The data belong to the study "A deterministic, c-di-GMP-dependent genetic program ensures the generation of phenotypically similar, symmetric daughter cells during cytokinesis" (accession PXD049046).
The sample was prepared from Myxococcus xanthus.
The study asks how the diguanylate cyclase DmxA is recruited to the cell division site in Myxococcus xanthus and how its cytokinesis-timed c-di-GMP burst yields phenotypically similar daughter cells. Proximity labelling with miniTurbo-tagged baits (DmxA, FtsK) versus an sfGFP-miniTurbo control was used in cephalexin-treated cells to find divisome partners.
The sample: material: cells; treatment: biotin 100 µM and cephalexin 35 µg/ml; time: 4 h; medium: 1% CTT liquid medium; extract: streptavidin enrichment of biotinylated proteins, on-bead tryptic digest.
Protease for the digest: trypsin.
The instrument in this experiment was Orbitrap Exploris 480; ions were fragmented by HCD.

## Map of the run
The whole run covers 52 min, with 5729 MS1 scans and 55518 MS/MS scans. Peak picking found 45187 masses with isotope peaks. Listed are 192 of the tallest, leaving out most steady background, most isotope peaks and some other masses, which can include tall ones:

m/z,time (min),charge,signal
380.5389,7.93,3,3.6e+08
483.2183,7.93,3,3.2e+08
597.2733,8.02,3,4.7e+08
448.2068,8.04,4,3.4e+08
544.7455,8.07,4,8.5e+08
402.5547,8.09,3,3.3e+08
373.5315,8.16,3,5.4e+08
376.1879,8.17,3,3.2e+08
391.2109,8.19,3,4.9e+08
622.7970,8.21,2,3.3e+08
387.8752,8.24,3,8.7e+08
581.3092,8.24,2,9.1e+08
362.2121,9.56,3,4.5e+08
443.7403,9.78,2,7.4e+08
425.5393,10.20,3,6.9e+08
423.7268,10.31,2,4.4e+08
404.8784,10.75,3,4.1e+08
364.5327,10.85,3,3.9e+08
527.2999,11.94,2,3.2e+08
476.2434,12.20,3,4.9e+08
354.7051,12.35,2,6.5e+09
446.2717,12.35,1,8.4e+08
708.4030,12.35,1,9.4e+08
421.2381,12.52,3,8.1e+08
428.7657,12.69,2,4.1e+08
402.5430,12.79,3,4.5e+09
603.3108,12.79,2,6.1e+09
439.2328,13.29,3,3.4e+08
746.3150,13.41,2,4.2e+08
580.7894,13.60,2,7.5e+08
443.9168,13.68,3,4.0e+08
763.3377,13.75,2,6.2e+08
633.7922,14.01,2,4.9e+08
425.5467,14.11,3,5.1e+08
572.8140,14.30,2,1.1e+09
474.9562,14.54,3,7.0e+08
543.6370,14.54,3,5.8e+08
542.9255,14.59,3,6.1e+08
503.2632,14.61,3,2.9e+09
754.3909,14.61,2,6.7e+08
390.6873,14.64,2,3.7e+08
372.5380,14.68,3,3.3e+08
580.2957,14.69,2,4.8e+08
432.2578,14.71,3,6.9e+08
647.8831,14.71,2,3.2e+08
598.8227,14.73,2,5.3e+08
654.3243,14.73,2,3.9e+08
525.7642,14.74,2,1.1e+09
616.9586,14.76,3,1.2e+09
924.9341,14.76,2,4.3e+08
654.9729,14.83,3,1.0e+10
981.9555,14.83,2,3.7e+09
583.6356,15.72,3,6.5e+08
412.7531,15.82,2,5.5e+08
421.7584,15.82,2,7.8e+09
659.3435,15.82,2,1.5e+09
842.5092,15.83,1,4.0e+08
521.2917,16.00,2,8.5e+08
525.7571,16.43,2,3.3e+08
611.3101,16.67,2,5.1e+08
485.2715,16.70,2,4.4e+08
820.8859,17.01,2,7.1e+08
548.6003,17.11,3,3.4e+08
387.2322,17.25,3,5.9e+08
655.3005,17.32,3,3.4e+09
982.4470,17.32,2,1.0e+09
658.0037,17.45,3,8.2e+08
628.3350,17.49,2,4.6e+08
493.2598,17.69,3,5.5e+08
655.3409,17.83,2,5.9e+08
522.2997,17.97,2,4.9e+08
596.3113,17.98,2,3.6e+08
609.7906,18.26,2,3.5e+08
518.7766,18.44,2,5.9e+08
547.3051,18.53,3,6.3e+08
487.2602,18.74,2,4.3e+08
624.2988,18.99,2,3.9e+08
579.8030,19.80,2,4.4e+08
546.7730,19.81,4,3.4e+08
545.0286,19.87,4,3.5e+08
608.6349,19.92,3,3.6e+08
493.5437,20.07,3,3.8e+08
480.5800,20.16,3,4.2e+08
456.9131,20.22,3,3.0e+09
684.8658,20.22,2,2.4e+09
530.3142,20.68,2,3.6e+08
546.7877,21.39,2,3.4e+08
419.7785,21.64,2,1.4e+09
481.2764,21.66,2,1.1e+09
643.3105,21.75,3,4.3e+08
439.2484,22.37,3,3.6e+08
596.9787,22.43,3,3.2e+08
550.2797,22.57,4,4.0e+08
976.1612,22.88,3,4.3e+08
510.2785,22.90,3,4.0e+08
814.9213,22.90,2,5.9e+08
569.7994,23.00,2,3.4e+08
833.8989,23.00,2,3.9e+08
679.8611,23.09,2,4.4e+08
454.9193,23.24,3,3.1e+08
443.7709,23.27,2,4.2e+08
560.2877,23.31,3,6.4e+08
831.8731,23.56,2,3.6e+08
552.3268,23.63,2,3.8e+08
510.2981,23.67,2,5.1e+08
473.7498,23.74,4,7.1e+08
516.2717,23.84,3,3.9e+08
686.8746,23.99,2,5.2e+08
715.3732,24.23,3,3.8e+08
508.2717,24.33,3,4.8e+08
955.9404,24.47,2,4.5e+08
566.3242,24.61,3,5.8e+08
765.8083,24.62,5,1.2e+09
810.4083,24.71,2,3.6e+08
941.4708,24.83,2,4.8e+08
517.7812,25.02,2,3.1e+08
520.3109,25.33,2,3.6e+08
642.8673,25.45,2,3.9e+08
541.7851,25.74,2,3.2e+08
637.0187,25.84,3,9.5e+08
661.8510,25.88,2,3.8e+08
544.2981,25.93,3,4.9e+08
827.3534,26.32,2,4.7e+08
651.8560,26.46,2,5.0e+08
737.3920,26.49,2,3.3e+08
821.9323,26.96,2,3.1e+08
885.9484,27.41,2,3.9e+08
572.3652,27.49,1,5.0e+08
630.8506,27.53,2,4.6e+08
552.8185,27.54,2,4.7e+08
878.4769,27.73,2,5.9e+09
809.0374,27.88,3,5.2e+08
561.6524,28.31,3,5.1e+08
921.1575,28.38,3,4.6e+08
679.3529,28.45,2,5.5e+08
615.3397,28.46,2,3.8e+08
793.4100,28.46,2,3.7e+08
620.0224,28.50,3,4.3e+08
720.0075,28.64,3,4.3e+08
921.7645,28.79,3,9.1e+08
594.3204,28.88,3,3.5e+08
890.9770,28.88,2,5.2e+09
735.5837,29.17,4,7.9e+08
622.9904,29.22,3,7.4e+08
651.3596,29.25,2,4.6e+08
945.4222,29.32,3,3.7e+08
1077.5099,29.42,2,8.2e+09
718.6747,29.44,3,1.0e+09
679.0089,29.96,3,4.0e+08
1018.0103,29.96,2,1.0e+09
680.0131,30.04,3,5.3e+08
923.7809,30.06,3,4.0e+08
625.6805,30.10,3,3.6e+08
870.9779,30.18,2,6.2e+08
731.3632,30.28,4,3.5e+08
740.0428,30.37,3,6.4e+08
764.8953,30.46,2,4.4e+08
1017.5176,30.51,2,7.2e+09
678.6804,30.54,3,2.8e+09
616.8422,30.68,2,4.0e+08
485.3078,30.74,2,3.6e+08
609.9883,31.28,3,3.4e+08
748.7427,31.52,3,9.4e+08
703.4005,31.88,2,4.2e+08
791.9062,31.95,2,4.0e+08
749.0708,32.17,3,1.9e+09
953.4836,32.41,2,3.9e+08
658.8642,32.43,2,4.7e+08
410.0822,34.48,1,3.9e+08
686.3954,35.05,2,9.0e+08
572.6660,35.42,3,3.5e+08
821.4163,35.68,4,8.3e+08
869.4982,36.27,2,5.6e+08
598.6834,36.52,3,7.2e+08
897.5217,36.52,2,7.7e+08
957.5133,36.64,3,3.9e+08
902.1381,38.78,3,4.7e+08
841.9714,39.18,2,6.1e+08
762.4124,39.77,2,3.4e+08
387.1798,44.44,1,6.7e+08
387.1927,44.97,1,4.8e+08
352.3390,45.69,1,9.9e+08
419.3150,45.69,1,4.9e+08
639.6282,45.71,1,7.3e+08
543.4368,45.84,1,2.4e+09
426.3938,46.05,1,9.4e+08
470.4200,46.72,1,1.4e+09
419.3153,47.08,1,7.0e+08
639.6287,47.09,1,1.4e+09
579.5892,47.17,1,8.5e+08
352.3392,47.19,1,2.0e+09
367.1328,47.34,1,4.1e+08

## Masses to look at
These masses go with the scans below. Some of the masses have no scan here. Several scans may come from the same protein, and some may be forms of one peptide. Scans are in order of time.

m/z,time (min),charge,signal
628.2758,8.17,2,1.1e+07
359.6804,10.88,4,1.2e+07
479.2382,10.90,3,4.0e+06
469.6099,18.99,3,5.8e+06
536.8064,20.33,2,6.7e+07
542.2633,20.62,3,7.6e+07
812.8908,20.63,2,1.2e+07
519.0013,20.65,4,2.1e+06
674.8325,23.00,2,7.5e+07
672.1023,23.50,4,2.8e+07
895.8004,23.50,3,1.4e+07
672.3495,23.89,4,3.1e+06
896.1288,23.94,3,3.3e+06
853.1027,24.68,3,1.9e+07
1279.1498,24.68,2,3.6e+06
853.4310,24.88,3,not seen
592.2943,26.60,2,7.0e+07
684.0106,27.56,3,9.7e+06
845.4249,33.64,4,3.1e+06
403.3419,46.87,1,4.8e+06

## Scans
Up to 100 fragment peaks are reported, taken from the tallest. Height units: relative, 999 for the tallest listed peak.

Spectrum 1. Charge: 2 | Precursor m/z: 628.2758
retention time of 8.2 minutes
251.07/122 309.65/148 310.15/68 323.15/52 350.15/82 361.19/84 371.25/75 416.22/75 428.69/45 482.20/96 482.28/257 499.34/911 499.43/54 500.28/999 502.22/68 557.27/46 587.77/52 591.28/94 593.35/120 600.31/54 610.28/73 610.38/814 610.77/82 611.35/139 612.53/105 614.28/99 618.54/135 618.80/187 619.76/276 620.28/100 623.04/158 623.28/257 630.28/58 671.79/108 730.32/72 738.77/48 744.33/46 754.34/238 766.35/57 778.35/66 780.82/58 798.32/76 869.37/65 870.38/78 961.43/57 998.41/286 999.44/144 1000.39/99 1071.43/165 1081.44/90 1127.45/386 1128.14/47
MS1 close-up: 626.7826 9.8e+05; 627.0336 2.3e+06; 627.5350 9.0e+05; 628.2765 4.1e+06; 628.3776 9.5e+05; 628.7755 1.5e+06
Marked peaks: 361.19 y3, 591.28 y5, 754.34 y6, 869.37 y7, 998.41 y8, 1127.45 y9, 502.22 b4, 1081.44 b9, 619.76 precursor-NH3++
Putative peptide: KEEDYTEADR 99%
Source protein: DUF2088 domain-containing protein (HNV28_14815, A0A7Y4HDI6)

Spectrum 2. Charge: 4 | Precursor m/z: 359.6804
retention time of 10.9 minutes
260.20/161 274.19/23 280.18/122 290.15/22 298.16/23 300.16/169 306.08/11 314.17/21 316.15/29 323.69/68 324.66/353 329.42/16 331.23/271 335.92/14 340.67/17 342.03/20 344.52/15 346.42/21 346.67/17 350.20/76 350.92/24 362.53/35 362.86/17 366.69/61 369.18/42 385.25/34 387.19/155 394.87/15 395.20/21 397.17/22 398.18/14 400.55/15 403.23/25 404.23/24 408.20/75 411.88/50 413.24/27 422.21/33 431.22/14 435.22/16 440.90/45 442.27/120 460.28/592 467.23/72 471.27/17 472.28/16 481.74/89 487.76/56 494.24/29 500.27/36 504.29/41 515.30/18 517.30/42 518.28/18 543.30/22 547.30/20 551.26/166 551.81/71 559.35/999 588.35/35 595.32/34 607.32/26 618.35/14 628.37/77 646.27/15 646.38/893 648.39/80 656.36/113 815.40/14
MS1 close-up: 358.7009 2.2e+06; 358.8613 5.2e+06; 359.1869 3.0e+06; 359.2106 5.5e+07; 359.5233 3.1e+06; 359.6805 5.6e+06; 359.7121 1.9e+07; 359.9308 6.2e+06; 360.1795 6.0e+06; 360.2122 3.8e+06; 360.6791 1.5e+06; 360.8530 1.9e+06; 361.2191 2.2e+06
Marked peaks: 467.23 y3, 595.32 y4, 298.16 y4++, 366.69 y5++, 487.76 y7++, 551.81 y8++, 411.88 y9+++, 440.90 y10+++, 422.21 y6-H2O++, 543.30 y8-NH3++
Putative peptide: DSMKLEHKYER 90%
Source protein: DUF2088 domain-containing protein (HNV28_14815, A0A7Y4HDI6)
Probable second peptide in the scan: ASVEALK/2 at m/z 359.21, with 260.20 y2, 331.23 y3, 460.28 y4, 559.35 y5, 646.38 y6

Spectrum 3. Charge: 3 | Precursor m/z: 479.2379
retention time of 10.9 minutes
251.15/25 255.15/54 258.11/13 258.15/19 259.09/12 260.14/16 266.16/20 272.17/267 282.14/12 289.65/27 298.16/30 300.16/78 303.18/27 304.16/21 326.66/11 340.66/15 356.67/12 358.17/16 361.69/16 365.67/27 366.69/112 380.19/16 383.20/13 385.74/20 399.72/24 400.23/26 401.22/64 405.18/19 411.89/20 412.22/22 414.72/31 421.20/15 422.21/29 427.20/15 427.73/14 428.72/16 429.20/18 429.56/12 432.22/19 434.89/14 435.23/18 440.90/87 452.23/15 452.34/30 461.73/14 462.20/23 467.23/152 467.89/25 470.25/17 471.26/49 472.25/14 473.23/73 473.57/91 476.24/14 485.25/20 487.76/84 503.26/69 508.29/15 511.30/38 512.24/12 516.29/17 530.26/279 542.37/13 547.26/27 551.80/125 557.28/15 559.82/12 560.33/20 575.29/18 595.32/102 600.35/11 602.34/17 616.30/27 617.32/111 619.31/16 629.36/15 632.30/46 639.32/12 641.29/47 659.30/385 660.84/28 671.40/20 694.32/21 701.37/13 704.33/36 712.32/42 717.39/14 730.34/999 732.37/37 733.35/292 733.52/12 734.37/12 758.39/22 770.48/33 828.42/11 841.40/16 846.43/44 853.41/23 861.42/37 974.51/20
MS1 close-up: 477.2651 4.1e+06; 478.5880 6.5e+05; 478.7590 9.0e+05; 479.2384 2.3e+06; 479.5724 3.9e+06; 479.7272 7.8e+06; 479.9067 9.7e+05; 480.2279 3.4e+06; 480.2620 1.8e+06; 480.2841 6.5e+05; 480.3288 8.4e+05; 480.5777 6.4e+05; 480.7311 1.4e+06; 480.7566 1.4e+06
Same neutral mass as scan 2, at another charge and at about the same time. Shared peaks include that scan's y3, y4, y4++, y5++, y7++, y8++, y9+++ and y10+++.
Marked peaks: 304.16 y2, 467.23 y3, 595.32 y4, 298.16 y4++, 732.37 y5, 366.69 y5++, 861.42 y6, 974.51 y7, 487.76 y7++, 551.80 y8++, 617.32 y9++, 411.89 y9+++, 660.84 y10++, 440.90 y10+++, 462.20 b4, 575.29 b5, 704.33 b6, 841.40 b7, 421.20 b7++, 485.25 b8++, 289.65 y4-NH3++, 422.21 y6-H2O++, 557.28 b5-H2O, 476.24 b8-H2O++, 473.23 precursor-H2O+++, 473.57 precursor-NH3+++, 380.19 int(LEH), 508.29 int(KLEH), 412.22 y9+++ 13C
Putative peptide: DSMKLEHKYER 99%
Source protein: DUF2088 domain-containing protein (HNV28_14815, A0A7Y4HDI6)
Probable second peptide in the scan: DLAEEEPR/2 at m/z 479.73, with 272.17 y2, 300.16 b3, 401.22 y3, 530.26 y4, 659.30 y5, 730.34 y6

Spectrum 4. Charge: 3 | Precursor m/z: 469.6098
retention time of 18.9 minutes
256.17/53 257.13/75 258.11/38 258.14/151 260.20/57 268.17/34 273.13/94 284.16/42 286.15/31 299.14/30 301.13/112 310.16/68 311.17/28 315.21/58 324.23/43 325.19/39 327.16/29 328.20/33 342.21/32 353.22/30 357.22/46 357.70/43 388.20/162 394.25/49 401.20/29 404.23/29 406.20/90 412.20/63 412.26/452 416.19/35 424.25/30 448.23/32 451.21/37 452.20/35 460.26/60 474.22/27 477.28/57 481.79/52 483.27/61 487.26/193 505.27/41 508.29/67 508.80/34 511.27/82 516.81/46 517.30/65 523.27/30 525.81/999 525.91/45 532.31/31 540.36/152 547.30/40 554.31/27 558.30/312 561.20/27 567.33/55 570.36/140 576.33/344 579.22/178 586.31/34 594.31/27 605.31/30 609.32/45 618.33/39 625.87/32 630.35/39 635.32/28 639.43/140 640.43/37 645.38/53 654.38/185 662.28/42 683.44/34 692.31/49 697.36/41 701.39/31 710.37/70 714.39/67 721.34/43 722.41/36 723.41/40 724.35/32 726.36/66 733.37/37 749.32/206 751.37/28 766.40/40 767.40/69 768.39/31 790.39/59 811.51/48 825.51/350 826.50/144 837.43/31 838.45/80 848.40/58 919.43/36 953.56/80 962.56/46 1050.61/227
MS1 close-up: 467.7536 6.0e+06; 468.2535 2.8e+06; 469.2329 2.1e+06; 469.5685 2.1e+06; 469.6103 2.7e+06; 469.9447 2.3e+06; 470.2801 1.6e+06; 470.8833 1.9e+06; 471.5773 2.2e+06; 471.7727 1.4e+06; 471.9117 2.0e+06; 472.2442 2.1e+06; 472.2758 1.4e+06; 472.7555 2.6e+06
Marked peaks: 315.21 y3, 412.26 y4, 540.36 y5, 825.51 y7, 953.56 y8, 477.28 y8++, 1050.61 y9, 525.81 y9++, 576.33 y10++, 625.87 y11++, 654.38 y12++, 256.17 b3, 357.22 b4, 768.39 b7, 394.25 y4-H2O, 517.30 y9-NH3++, 567.33 y10-H2O++, 645.38 y12-H2O++, 751.37 b7-NH3, 258.14 int(GVT), 511.27 int(PQWV)
Putative peptide: VGVTPQWVKPPAK 99%
Source protein: Uncharacterized protein (BHS09_11150, A0AAE6FY91)

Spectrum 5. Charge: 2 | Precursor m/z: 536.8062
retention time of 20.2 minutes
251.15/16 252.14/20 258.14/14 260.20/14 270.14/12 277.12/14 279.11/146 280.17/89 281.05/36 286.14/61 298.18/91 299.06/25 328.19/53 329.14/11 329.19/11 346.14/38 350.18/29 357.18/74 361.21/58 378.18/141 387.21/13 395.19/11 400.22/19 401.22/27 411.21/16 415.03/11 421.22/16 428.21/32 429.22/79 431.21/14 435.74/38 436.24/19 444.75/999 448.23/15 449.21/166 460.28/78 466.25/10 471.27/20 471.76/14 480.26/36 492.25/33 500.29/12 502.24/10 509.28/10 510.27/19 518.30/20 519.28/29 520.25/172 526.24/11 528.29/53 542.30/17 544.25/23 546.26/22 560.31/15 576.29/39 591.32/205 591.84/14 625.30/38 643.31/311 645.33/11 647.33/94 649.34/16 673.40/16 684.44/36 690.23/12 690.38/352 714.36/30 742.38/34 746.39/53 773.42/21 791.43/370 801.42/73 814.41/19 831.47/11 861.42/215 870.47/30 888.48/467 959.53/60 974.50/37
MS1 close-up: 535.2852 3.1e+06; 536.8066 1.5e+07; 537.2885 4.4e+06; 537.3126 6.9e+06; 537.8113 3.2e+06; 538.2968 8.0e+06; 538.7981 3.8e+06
Marked peaks: 361.21 y3, 460.28 y4, 591.32 y5, 690.38 y6, 791.43 y7, 888.48 y8, 444.75 y8++, 959.53 y9, 480.26 y9++, 773.42 y7-H2O, 387.21 y7-H2O++, 870.47 y8-H2O, 435.74 y8-H2O++, 270.14 int(APT), 280.17 int(PTV-H2O), 298.18 int(PTV), 346.14 int(MVD), 429.22 int(PTVM), 528.29 int(PTVMV), 643.31 int(PTVMVD)
Putative peptide: IAPTVMVDVK 99%
Source protein: DUF2088 domain-containing protein (HNV28_14815, A0A7Y4HDI6)

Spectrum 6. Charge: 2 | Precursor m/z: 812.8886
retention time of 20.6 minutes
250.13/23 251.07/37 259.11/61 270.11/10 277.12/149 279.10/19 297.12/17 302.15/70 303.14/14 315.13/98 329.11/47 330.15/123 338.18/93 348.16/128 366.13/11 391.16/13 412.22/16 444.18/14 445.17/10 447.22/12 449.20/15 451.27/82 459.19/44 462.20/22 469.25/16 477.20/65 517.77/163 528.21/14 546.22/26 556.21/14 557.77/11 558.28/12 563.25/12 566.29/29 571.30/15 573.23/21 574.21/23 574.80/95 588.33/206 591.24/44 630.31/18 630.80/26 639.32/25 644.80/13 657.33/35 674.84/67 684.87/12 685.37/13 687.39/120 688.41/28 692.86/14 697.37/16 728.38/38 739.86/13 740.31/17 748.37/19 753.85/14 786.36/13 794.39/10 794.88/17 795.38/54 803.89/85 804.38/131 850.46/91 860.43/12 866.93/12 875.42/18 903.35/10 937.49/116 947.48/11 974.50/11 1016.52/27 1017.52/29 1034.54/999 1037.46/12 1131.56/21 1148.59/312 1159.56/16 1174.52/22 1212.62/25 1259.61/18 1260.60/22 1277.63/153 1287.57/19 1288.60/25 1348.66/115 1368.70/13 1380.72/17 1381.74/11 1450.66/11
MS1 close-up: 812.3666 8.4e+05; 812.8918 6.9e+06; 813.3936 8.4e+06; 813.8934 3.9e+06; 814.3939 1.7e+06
Marked peaks: 338.18 y2, 451.27 y3, 588.33 y4, 687.39 y5, 850.46 y6, 937.49 y7, 469.25 y7++, 1034.54 y8, 517.77 y8++, 1148.59 y9, 574.80 y9++, 1277.63 y10, 639.32 y10++, 1348.66 y11, 674.84 y11++, 748.37 y12++, 277.12 b2, 348.16 b3, 477.20 b4, 591.24 b5, 1037.46 b9, 1174.52 b10, 1450.66 b12, 571.30 y4-NH3, 1016.52 y8-H2O, 1017.52 y8-NH3, 1131.56 y9-NH3, 566.29 y9-NH3++, 1259.61 y10-H2O, 1260.60 y10-NH3, 630.31 y10-H2O++, 630.80 y10-NH3++, 259.11 b2-H2O, 330.15 b3-H2O, 459.19 b4-H2O, 573.23 b5-H2O, 574.21 b5-NH3, 449.20 a4, 803.89 precursor-H2O++, 804.38 precursor-NH3++, 297.12 int(AEN-H2O), 315.13 int(AEN), 447.22 int(PSYV), 462.20 int(FAEN), 697.37 int(PSYVHL)
Putative peptide: EFAENPSYVHLYR 99%
Source protein: DUF2088 domain-containing protein (HNV28_14815, A0A7Y4HDI6)

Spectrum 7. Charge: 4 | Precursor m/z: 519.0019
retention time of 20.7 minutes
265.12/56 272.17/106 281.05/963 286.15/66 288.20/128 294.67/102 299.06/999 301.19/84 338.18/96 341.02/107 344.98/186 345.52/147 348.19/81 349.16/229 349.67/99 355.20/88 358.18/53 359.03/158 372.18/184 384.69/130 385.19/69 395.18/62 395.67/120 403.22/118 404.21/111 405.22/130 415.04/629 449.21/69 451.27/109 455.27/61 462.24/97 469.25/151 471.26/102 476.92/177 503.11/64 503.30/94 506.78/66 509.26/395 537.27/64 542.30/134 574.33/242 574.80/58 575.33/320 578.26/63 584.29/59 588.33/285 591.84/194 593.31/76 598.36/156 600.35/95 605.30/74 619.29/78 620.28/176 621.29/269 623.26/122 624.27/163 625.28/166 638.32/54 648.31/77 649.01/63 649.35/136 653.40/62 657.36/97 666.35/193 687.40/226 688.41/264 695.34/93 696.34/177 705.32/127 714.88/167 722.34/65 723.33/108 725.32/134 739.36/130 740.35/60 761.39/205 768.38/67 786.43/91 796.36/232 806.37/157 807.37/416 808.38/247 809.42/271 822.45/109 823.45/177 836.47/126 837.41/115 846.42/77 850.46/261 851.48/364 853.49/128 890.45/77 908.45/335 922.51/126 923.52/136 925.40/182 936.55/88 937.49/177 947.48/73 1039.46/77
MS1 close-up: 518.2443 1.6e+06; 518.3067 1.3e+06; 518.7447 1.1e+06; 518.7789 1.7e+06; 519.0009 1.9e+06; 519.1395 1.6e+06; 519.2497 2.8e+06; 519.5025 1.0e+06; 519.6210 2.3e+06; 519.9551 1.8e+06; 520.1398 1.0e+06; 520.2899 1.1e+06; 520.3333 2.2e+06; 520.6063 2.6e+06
Compared with scan 6, the neutral mass is about 448.22 Da heavier. The peaks in common include scan 6's y2, y3, y4, y5, y6, y7, y7++ and y9++. Shifted by that mass: that scan's b2 to 725.32 (b5 here), b3 to 796.36 (b6 here), b4 to 925.40 (b7 here), b5 to 1039.46 (b8 here).
Marked peaks: 338.18 y2, 451.27 y3, 588.33 y4, 294.67 y4++, 687.40 y5, 850.46 y6, 937.49 y7, 469.25 y7++, 345.52 y8+++, 574.80 y9++, 449.21 b3, 578.26 b4, 725.32 b5, 796.36 b6, 925.40 b7, 1039.46 b8, 509.26 y8-NH3++, 739.36 y12-H2O++, 265.12 a2
Putative peptide: YEREFAENPSYVHLYR 99%
Source protein: DUF2088 domain-containing protein (HNV28_14815, A0A7Y4HDI6)

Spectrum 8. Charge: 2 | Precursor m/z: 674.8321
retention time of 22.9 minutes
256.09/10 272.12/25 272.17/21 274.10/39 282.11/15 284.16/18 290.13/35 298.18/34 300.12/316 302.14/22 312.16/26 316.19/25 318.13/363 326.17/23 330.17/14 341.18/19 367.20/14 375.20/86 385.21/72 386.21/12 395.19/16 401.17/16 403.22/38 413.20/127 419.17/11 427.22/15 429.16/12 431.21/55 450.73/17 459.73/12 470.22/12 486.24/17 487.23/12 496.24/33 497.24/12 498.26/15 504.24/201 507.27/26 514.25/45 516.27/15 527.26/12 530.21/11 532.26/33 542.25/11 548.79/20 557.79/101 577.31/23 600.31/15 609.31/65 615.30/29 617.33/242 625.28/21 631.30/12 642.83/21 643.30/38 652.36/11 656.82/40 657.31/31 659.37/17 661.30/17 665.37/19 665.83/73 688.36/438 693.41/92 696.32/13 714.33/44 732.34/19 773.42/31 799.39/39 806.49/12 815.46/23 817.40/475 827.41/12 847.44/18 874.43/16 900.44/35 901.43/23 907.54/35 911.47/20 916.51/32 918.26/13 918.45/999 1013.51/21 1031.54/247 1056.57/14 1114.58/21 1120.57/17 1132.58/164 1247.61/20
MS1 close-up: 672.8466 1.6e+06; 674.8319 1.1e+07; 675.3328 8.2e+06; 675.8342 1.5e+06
Marked peaks: 375.20 y3, 504.24 y4, 617.33 y5, 688.36 y6, 817.40 y7, 918.45 y8, 459.73 y8++, 1031.54 y9, 516.27 y9++, 1132.58 y10, 1247.61 y11, 318.13 b3, 431.21 b4, 532.26 b5, 661.30 b6, 732.34 b7, 799.39 y7-H2O, 900.44 y8-H2O, 901.43 y8-NH3, 450.73 y8-H2O++, 507.27 y9-H2O++, 1114.58 y10-H2O, 557.79 y10-H2O++, 615.30 y11-H2O++, 300.12 b3-H2O, 413.20 b4-H2O, 514.25 b5-H2O, 643.30 b6-H2O, 714.33 b7-H2O, 827.41 b8-H2O, 290.13 a3, 403.22 a4, 665.83 precursor-H2O++, 298.18 int(TLT-H2O), 312.16 int(DTL-H2O), 316.19 int(TLT), 330.17 int(DTL)
Putative peptide: TDTLTEAIEEAR 99%
Source protein: DUF2088 domain-containing protein (HNV28_14815, A0A7Y4HDI6)

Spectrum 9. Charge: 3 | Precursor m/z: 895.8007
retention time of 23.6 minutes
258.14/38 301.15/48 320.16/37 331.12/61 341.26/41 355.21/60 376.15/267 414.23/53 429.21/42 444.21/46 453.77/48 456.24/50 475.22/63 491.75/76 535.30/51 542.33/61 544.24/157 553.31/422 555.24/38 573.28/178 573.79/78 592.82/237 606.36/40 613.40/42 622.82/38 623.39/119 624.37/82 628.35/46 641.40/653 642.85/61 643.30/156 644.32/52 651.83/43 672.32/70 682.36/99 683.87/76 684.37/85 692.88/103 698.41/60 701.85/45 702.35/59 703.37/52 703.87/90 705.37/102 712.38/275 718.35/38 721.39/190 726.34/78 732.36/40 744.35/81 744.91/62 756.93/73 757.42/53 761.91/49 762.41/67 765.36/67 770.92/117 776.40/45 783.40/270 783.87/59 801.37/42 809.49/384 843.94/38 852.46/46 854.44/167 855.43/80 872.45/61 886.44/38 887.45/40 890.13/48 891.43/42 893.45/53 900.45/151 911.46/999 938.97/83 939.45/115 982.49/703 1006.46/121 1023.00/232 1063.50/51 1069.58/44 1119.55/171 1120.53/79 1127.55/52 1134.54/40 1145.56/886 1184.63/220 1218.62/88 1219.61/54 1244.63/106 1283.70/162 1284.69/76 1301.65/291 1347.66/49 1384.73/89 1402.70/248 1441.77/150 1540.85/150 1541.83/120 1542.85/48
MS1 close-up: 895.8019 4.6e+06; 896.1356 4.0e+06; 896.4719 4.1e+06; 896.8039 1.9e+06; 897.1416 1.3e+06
Marked peaks: 355.21 y3, 553.31 y5, 682.36 y6, 783.40 y7, 854.44 y8, 911.46 y9, 456.24 y9++, 982.49 y10, 491.75 y10++, 1145.56 y11, 573.28 y11++, 1244.63 y12, 622.82 y12++, 1301.65 y13, 1402.70 y14, 701.85 y14++, 938.97 y18++, 1023.00 y20++, 341.26 b3, 542.33 b5, 641.40 b6, 809.49 b8, 453.77 b9++, 535.30 b10++, 1184.63 b11, 592.82 b11++, 1283.70 b12, 692.88 b13++, 1441.77 b14, 721.39 b14++, 1540.85 b15, 770.92 b15++, 852.46 b16++, 893.45 y9-H2O, 1127.55 y11-H2O, 623.39 b6-H2O, 624.37 b6-NH3, 683.87 b13-H2O++, 712.38 b14-H2O++, 761.91 b15-H2O++, 762.41 b15-NH3++, 843.94 b16-NH3++, 613.40 a6, 890.13 precursor-NH3+++, 258.14 int(VTG), 301.15 int(NSV), 320.16 int(GVY), 376.15 int(PYD), 414.23 int(VLNS), 429.21 int(PAPY), 475.22 int(PYDV), 544.24 int(PAPYD), 684.37 b13-H2O++ 13C, 702.35 y14++ 13C
Putative peptide: KVLNSVPAPYDVTGVYAGATEPTHAK 99%
Source protein: DUF2088 domain-containing protein (HNV28_14815, A0A7Y4HDI6)

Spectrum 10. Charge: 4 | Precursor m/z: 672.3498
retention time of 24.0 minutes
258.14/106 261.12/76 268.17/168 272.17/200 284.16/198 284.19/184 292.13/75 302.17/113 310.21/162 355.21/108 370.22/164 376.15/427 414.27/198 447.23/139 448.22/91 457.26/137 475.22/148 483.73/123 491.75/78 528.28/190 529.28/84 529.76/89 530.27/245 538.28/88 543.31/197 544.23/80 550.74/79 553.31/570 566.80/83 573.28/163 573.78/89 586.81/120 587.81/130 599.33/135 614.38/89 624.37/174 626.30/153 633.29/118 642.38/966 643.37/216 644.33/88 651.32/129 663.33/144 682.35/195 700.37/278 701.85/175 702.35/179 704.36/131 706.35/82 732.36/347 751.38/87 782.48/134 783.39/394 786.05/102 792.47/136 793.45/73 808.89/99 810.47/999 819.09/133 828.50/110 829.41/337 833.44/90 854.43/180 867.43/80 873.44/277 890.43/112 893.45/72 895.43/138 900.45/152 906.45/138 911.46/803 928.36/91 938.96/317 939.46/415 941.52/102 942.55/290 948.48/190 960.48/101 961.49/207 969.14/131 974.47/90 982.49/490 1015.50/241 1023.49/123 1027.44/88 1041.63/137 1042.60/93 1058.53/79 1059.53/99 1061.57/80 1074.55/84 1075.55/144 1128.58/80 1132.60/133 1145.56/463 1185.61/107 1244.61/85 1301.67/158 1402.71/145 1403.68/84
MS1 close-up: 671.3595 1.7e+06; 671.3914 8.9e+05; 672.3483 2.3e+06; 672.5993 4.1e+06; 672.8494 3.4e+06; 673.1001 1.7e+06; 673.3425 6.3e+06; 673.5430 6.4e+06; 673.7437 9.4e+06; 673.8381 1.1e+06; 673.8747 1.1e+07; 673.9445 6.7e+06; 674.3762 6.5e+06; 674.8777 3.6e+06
Compared with scan 9, this peptide measures about 0.99 Da heavier. Recurring here: that scan's y10++, y11, y11++, y12, y13, y14, y14++ and y18++. Shifted by that mass: that scan's b5 to 543.31, b6 to 642.38, b8 to 810.47, b11 to 1185.61.
Marked peaks: 355.21 y3, 553.31 y5, 682.35 y6, 783.39 y7, 854.43 y8, 911.46 y9, 982.49 y10, 491.75 y10++, 1145.56 y11, 573.28 y11++, 1244.61 y12, 1301.67 y13, 651.32 y13++, 1402.71 y14, 701.85 y14++, 751.38 y15++, 808.89 y16++, 890.43 y17++, 938.96 y18++, 626.30 y18+++, 974.47 y19++, 543.31 b5, 642.38 b6, 370.22 b7++, 810.47 b8, 1185.61 b11, 893.45 y9-H2O, 447.23 y9-H2O++, 624.37 b6-H2O, 792.47 b8-H2O, 793.45 b8-NH3, 1058.53 b21-H2O++, 614.38 a6, 258.14 int(VTG), 261.12 int(PY), 268.17 int(VPA), 292.13 int(YAG), 376.15 int(PYD), 475.22 int(PYDV), 633.29 int(PYDVTG), 702.35 y14++ 13C, 939.46 y18++ 13C
Putative peptide: KVLN(deam)SVPAPYDVTGVYAGATEPTHAK 95%
Source protein: DUF2088 domain-containing protein (HNV28_14815, A0A7Y4HDI6)

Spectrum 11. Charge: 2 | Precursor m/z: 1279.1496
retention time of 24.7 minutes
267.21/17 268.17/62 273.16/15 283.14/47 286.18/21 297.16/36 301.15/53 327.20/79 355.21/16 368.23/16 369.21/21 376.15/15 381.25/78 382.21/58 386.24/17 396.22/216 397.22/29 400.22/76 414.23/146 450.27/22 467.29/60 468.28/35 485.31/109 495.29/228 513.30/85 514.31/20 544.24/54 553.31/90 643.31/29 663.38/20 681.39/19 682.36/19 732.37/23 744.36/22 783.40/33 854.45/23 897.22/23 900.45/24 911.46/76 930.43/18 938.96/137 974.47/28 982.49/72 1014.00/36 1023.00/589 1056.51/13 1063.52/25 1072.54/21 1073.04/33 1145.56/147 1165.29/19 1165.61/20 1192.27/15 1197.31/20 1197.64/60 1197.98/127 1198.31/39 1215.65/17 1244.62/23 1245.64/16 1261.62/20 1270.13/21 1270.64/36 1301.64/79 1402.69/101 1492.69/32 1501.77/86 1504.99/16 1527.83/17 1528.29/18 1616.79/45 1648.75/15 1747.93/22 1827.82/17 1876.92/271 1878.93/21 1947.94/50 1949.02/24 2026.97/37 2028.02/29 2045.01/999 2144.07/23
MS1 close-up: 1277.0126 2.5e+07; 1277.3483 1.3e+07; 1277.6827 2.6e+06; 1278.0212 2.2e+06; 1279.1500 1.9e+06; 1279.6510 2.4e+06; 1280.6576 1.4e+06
Compared with scan 9, this peptide measures about 128.10 Da lighter. Recurring here: that scan's y9, y10, y11, y12, y13, y14, y18++ and y20++. Shifted by that mass: that scan's b5 to 414.23 (b4 here), b6 to 513.30 (b5 here), b8 to 681.39 (b7 here).
Marked peaks: 355.21 y3, 553.31 y5, 682.36 y6, 783.40 y7, 854.45 y8, 911.46 y9, 982.49 y10, 1145.56 y11, 1244.62 y12, 1301.64 y13, 1402.69 y14, 1501.77 y15, 1616.79 y16, 1876.92 y18, 938.96 y18++, 1947.94 y19, 974.47 y19++, 2045.01 y20, 1023.00 y20++, 2144.07 y21, 1072.54 y21++, 327.20 b3, 414.23 b4, 513.30 b5, 681.39 b7, 930.43 y18-NH3++, 2026.97 y20-H2O, 1014.00 y20-H2O++, 1063.52 y21-H2O++, 396.22 b4-H2O, 495.29 b5-H2O, 663.38 b7-H2O, 386.24 a4, 485.31 a5, 1270.13 precursor-H2O++, 1270.64 precursor-NH3++, 268.17 int(VPA), 283.14 int(NSV-H2O), 301.15 int(NSV), 376.15 int(PYD), 544.24 int(PAPYD), 643.31 int(PAPYDV), 1073.04 y21++ 13C
Putative peptide: VLNSVPAPYDVTGVYAGATEPTHAK 99%
Source protein: DUF2088 domain-containing protein (HNV28_14815, A0A7Y4HDI6)

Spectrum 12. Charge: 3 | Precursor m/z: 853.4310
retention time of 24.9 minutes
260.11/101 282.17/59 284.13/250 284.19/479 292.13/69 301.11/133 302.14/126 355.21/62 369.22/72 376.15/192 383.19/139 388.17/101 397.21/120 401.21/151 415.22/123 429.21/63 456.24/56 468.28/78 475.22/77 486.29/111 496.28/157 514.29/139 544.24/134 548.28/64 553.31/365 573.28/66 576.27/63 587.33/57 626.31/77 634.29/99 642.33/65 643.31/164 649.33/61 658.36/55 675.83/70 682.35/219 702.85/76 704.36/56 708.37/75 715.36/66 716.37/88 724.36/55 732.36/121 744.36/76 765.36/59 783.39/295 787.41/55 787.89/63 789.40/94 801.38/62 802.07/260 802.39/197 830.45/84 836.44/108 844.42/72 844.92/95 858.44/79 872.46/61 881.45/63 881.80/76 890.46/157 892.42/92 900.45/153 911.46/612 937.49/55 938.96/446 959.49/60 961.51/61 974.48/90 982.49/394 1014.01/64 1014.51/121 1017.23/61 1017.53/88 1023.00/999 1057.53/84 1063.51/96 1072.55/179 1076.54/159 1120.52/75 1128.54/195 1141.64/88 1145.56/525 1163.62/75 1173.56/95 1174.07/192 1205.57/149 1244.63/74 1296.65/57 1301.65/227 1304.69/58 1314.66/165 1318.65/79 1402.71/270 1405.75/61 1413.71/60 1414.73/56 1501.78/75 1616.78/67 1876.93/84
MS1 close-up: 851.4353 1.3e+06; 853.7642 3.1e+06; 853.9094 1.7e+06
Compared with scan 11, this peptide measures about 0.99 Da heavier. Recurring here: that scan's y13, y14, y15, y16, y18++, y19++, y20++ and y21++. Moved by the same mass: that scan's b4 to 415.22, b5 to 514.29.
Marked peaks: 355.21 y3, 553.31 y5, 682.35 y6, 783.39 y7, 911.46 y9, 456.24 y9++, 982.49 y10, 1145.56 y11, 573.28 y11++, 1244.63 y12, 1301.65 y13, 1402.71 y14, 1501.78 y15, 1616.78 y16, 938.96 y18++, 974.48 y19++, 1023.00 y20++, 1072.55 y21++, 1173.56 y23++, 415.22 b4, 514.29 b5, 1057.53 b10, 1314.66 b13, 1413.71 b14, 1876.93 b19, 383.19 y7-H2O++, 836.44 y8-H2O, 1128.54 y11-NH3, 642.33 y13-H2O++, 1014.01 y20-H2O++, 1014.51 y20-NH3++, 1063.51 y21-H2O++, 397.21 b4-H2O, 496.28 b5-H2O, 1296.65 b13-H2O, 486.29 a5, 284.13 int(N(deam)SV-H2O), 292.13 int(YAG), 302.14 int(N(deam)SV), 376.15 int(PYD), 429.21 int(PAPY), 475.22 int(PYDV), 544.24 int(PAPYD), 576.27 int(PYDVT), 643.31 int(PAPYDV), 1174.07 y23++ 13C
Putative peptide: VLN(deam)SVPAPYDVTGVYAGATEPTHAK 95%
Source protein: DUF2088 domain-containing protein (HNV28_14815, A0A7Y4HDI6)

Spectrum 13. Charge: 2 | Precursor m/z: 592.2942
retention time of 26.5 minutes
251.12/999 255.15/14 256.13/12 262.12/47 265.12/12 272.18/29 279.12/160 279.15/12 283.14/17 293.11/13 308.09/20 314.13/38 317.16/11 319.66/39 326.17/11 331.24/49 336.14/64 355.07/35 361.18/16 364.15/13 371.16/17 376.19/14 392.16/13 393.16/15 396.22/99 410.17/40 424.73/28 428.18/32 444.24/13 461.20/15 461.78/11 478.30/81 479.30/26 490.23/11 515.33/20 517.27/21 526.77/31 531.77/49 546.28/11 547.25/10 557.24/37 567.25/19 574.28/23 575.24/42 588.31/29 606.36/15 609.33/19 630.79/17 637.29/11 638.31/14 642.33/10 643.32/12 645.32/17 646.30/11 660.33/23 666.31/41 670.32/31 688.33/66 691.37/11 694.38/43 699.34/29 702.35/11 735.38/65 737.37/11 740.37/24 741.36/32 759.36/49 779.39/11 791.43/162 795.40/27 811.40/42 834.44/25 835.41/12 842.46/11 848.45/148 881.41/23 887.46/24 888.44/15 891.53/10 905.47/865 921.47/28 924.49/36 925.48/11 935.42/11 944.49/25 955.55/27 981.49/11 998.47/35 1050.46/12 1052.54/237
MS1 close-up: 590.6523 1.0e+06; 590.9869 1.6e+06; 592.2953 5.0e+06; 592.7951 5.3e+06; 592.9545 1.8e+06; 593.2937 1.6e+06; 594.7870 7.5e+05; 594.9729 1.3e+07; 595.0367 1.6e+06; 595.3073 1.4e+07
Marked peaks: 331.24 y3, 478.30 y4, 694.38 y6, 791.43 y7, 396.22 y7++, 848.45 y8, 424.73 y8++, 905.47 y9, 1052.54 y10, 526.77 y10++, 279.12 b2, 336.14 b3, 393.16 b4, 887.46 y9-H2O, 888.44 y9-NH3, 444.24 y9-H2O++, 251.12 a2, 256.13 int(GPT), 262.12 int(FGG), 314.13 int(PTD), 364.15 int(TDF), 371.16 int(GPTD), 376.19 int(DFL), 461.20 int(PTDF), 574.28 int(PTDFL), 645.32 int(PTDFLA)
Putative peptide: MFGGPTDFLAK 99%
Source protein: DUF2088 domain-containing protein (HNV28_14815, A0A7Y4HDI6)

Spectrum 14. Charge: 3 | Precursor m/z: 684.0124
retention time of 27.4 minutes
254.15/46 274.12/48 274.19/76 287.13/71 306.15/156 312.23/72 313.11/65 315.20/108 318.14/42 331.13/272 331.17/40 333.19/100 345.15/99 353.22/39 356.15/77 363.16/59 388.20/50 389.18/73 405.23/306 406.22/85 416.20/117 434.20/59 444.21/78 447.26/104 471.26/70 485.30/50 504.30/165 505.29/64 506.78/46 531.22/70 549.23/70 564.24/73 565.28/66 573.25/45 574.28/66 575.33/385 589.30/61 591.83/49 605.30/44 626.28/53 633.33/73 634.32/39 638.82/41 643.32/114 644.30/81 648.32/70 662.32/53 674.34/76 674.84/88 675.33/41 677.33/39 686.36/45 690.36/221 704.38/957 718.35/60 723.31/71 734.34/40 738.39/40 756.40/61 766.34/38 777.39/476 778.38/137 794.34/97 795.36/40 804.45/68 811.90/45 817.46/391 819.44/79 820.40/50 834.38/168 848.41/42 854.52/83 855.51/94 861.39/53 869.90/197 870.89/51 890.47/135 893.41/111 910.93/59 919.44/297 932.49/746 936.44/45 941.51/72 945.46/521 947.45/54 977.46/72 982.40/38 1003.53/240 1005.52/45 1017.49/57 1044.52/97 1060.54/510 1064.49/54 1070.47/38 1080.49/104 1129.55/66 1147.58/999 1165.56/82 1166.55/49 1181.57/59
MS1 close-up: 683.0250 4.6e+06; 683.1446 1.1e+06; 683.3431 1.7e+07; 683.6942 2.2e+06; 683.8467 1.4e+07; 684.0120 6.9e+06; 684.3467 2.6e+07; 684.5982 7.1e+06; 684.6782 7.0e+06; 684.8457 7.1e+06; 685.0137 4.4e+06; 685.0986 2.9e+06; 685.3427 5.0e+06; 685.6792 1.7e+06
Marked peaks: 848.41 y7, 945.46 y8, 1044.52 y9, 648.32 y11++, 834.38 y15++, 869.90 y16++, 919.44 y17++, 312.23 b3, 861.39 y16-NH3++, 910.93 y17-NH3++
Putative peptide: VIVAGAEN(deam)NHVPALMGWDR 65% / VIVAGAENN(deam)HVPALMGWDR 5%
Positional isomers that this scan does not fully resolve.
Source protein: DUF2088 domain-containing protein (HNV28_14815, A0A7Y4HDI6), if the peptide is right

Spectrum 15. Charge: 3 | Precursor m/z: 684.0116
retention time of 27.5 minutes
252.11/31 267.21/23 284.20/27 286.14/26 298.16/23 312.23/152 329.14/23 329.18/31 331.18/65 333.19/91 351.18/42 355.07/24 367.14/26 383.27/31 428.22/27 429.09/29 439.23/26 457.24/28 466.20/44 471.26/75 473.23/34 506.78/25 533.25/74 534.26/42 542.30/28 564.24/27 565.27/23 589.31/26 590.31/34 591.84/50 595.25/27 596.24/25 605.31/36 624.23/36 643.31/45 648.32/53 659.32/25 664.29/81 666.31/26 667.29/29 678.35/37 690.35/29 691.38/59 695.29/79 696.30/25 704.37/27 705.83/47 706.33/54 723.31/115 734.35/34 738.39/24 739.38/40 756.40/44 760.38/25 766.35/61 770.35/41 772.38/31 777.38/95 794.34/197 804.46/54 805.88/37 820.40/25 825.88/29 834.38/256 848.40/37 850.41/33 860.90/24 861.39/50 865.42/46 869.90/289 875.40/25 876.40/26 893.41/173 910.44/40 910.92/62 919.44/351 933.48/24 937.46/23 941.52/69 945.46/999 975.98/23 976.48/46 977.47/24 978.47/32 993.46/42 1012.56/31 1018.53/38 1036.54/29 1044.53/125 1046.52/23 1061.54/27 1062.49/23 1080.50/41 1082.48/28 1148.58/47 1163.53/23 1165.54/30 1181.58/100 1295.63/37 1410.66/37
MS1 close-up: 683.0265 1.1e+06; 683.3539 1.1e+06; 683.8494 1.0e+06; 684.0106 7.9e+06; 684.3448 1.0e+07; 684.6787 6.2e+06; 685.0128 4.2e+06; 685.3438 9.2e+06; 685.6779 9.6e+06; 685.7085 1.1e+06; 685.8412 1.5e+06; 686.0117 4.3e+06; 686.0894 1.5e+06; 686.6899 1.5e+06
Marked peaks: 533.25 y4, 664.29 y5, 777.38 y6, 945.46 y8, 473.23 y8++, 1044.53 y9, 1181.58 y10, 1295.63 y11, 648.32 y11++, 1410.66 y12, 705.83 y12++, 770.35 y13++, 805.88 y14++, 834.38 y15++, 869.90 y16++, 919.44 y17++, 975.98 y18++, 312.23 b3, 383.27 b4, 860.90 y16-H2O++, 861.39 y16-NH3++, 910.44 y17-H2O++, 910.92 y17-NH3++, 252.11 int(NH), 284.20 int(IVA), 329.14 int(AGAE), 351.18 int(NHV), 367.14 int(N(deam)NH), 466.20 int(N(deam)NHV), 706.33 y12++ 13C, 976.48 y18++ 13C
Putative peptide: VIVAGAEN(deam)NHVPALMGWDR 95%
Source protein: DUF2088 domain-containing protein (HNV28_14815, A0A7Y4HDI6)

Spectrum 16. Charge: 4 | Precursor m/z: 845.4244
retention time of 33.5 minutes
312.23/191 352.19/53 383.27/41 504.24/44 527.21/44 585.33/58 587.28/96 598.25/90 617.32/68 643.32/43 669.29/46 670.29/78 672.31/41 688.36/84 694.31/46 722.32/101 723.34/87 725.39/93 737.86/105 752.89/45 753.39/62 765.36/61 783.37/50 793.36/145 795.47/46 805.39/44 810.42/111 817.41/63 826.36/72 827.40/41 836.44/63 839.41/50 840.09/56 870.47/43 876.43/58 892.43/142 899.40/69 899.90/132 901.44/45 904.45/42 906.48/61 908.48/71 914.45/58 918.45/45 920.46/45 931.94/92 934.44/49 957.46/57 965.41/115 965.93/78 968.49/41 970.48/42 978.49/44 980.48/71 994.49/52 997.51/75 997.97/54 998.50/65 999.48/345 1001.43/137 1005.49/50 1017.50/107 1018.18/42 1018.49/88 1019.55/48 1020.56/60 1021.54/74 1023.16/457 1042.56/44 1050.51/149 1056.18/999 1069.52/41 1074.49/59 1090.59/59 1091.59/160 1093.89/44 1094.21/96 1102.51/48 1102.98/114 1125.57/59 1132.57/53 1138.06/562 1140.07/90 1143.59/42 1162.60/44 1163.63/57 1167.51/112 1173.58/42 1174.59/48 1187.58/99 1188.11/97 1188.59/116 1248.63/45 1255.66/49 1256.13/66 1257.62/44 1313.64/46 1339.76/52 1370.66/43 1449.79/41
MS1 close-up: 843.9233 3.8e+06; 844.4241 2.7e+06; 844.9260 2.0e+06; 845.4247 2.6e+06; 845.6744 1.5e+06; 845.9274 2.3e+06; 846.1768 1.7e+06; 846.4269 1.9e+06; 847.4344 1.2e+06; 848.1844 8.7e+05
Against scan 8, this peptide measures about 2030.02 Da heavier. Shared peaks include that scan's y4, y5, y6, y7, y8 and y10.
Marked peaks: 504.24 y4, 617.32 y5, 688.36 y6, 817.41 y7, 918.45 y8, 1132.57 y10, 752.89 y13++, 931.94 y16++, 1138.06 y20++, 1187.58 y21++, 1256.13 y22++, 980.48 y26+++, 999.48 y27+++, 1023.16 y28+++, 1056.18 y29+++, 1093.89 y30+++, 312.23 b3, 383.27 b4, 1174.59 b22++, 783.37 b22+++, 901.44 y8-NH3, 1255.66 b13-NH3, 753.39 y13++ 13C
Putative peptide: VIVAGAENNHVPALMGWDRTDTLTEAIEEAR 99%
Source protein: DUF2088 domain-containing protein (HNV28_14815, A0A7Y4HDI6)

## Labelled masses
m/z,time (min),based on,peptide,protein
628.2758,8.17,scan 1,KEEDYTEADR,DUF2088 domain-containing protein (A0A7Y4HDI6)
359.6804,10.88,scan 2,DSMKLEHKYER,DUF2088 domain-containing protein (A0A7Y4HDI6)
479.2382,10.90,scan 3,DSMKLEHKYER,DUF2088 domain-containing protein (A0A7Y4HDI6)
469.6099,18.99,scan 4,VGVTPQWVKPPAK,Uncharacterized protein (A0AAE6FY91)
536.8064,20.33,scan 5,IAPTVMVDVK,DUF2088 domain-containing protein (A0A7Y4HDI6)
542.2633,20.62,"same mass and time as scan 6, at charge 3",EFAENPSYVHLYR,DUF2088 domain-containing protein (A0A7Y4HDI6)
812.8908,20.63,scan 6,EFAENPSYVHLYR,DUF2088 domain-containing protein (A0A7Y4HDI6)
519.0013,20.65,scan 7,YEREFAENPSYVHLYR,DUF2088 domain-containing protein (A0A7Y4HDI6)
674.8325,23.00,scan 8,TDTLTEAIEEAR,DUF2088 domain-containing protein (A0A7Y4HDI6)
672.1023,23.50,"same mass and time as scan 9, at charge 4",KVLNSVPAPYDVTGVYAGATEPTHAK,DUF2088 domain-containing protein (A0A7Y4HDI6)
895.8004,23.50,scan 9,KVLNSVPAPYDVTGVYAGATEPTHAK,DUF2088 domain-containing protein (A0A7Y4HDI6)
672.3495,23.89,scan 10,KVLN(deam)SVPAPYDVTGVYAGATEPTHAK,DUF2088 domain-containing protein (A0A7Y4HDI6)
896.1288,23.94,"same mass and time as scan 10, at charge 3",KVLN(deam)SVPAPYDVTGVYAGATEPTHAK,DUF2088 domain-containing protein (A0A7Y4HDI6)
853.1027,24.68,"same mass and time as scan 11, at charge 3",VLNSVPAPYDVTGVYAGATEPTHAK,DUF2088 domain-containing protein (A0A7Y4HDI6)
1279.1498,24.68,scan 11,VLNSVPAPYDVTGVYAGATEPTHAK,DUF2088 domain-containing protein (A0A7Y4HDI6)
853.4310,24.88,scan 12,VLN(deam)SVPAPYDVTGVYAGATEPTHAK,DUF2088 domain-containing protein (A0A7Y4HDI6)
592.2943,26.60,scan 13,MFGGPTDFLAK,DUF2088 domain-containing protein (A0A7Y4HDI6)
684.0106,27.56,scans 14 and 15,VIVAGAEN(deam)NHVPALMGWDR,DUF2088 domain-containing protein (A0A7Y4HDI6)
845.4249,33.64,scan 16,VIVAGAENNHVPALMGWDRTDTLTEAIEEAR,DUF2088 domain-containing protein (A0A7Y4HDI6)
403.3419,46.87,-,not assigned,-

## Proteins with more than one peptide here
- Scans 1, 2, 3, 5, 6, 7, 8, 9, 10, 11, 12, 13, 15 and 16: 11 peptides of DUF2088 domain-containing protein (HNV28_14815, A0A7Y4HDI6). These scans cover residues 272-292, 312-337, 433-456, 483-513 and 527-536 of its 536 residues. Scan 14 may belong here too.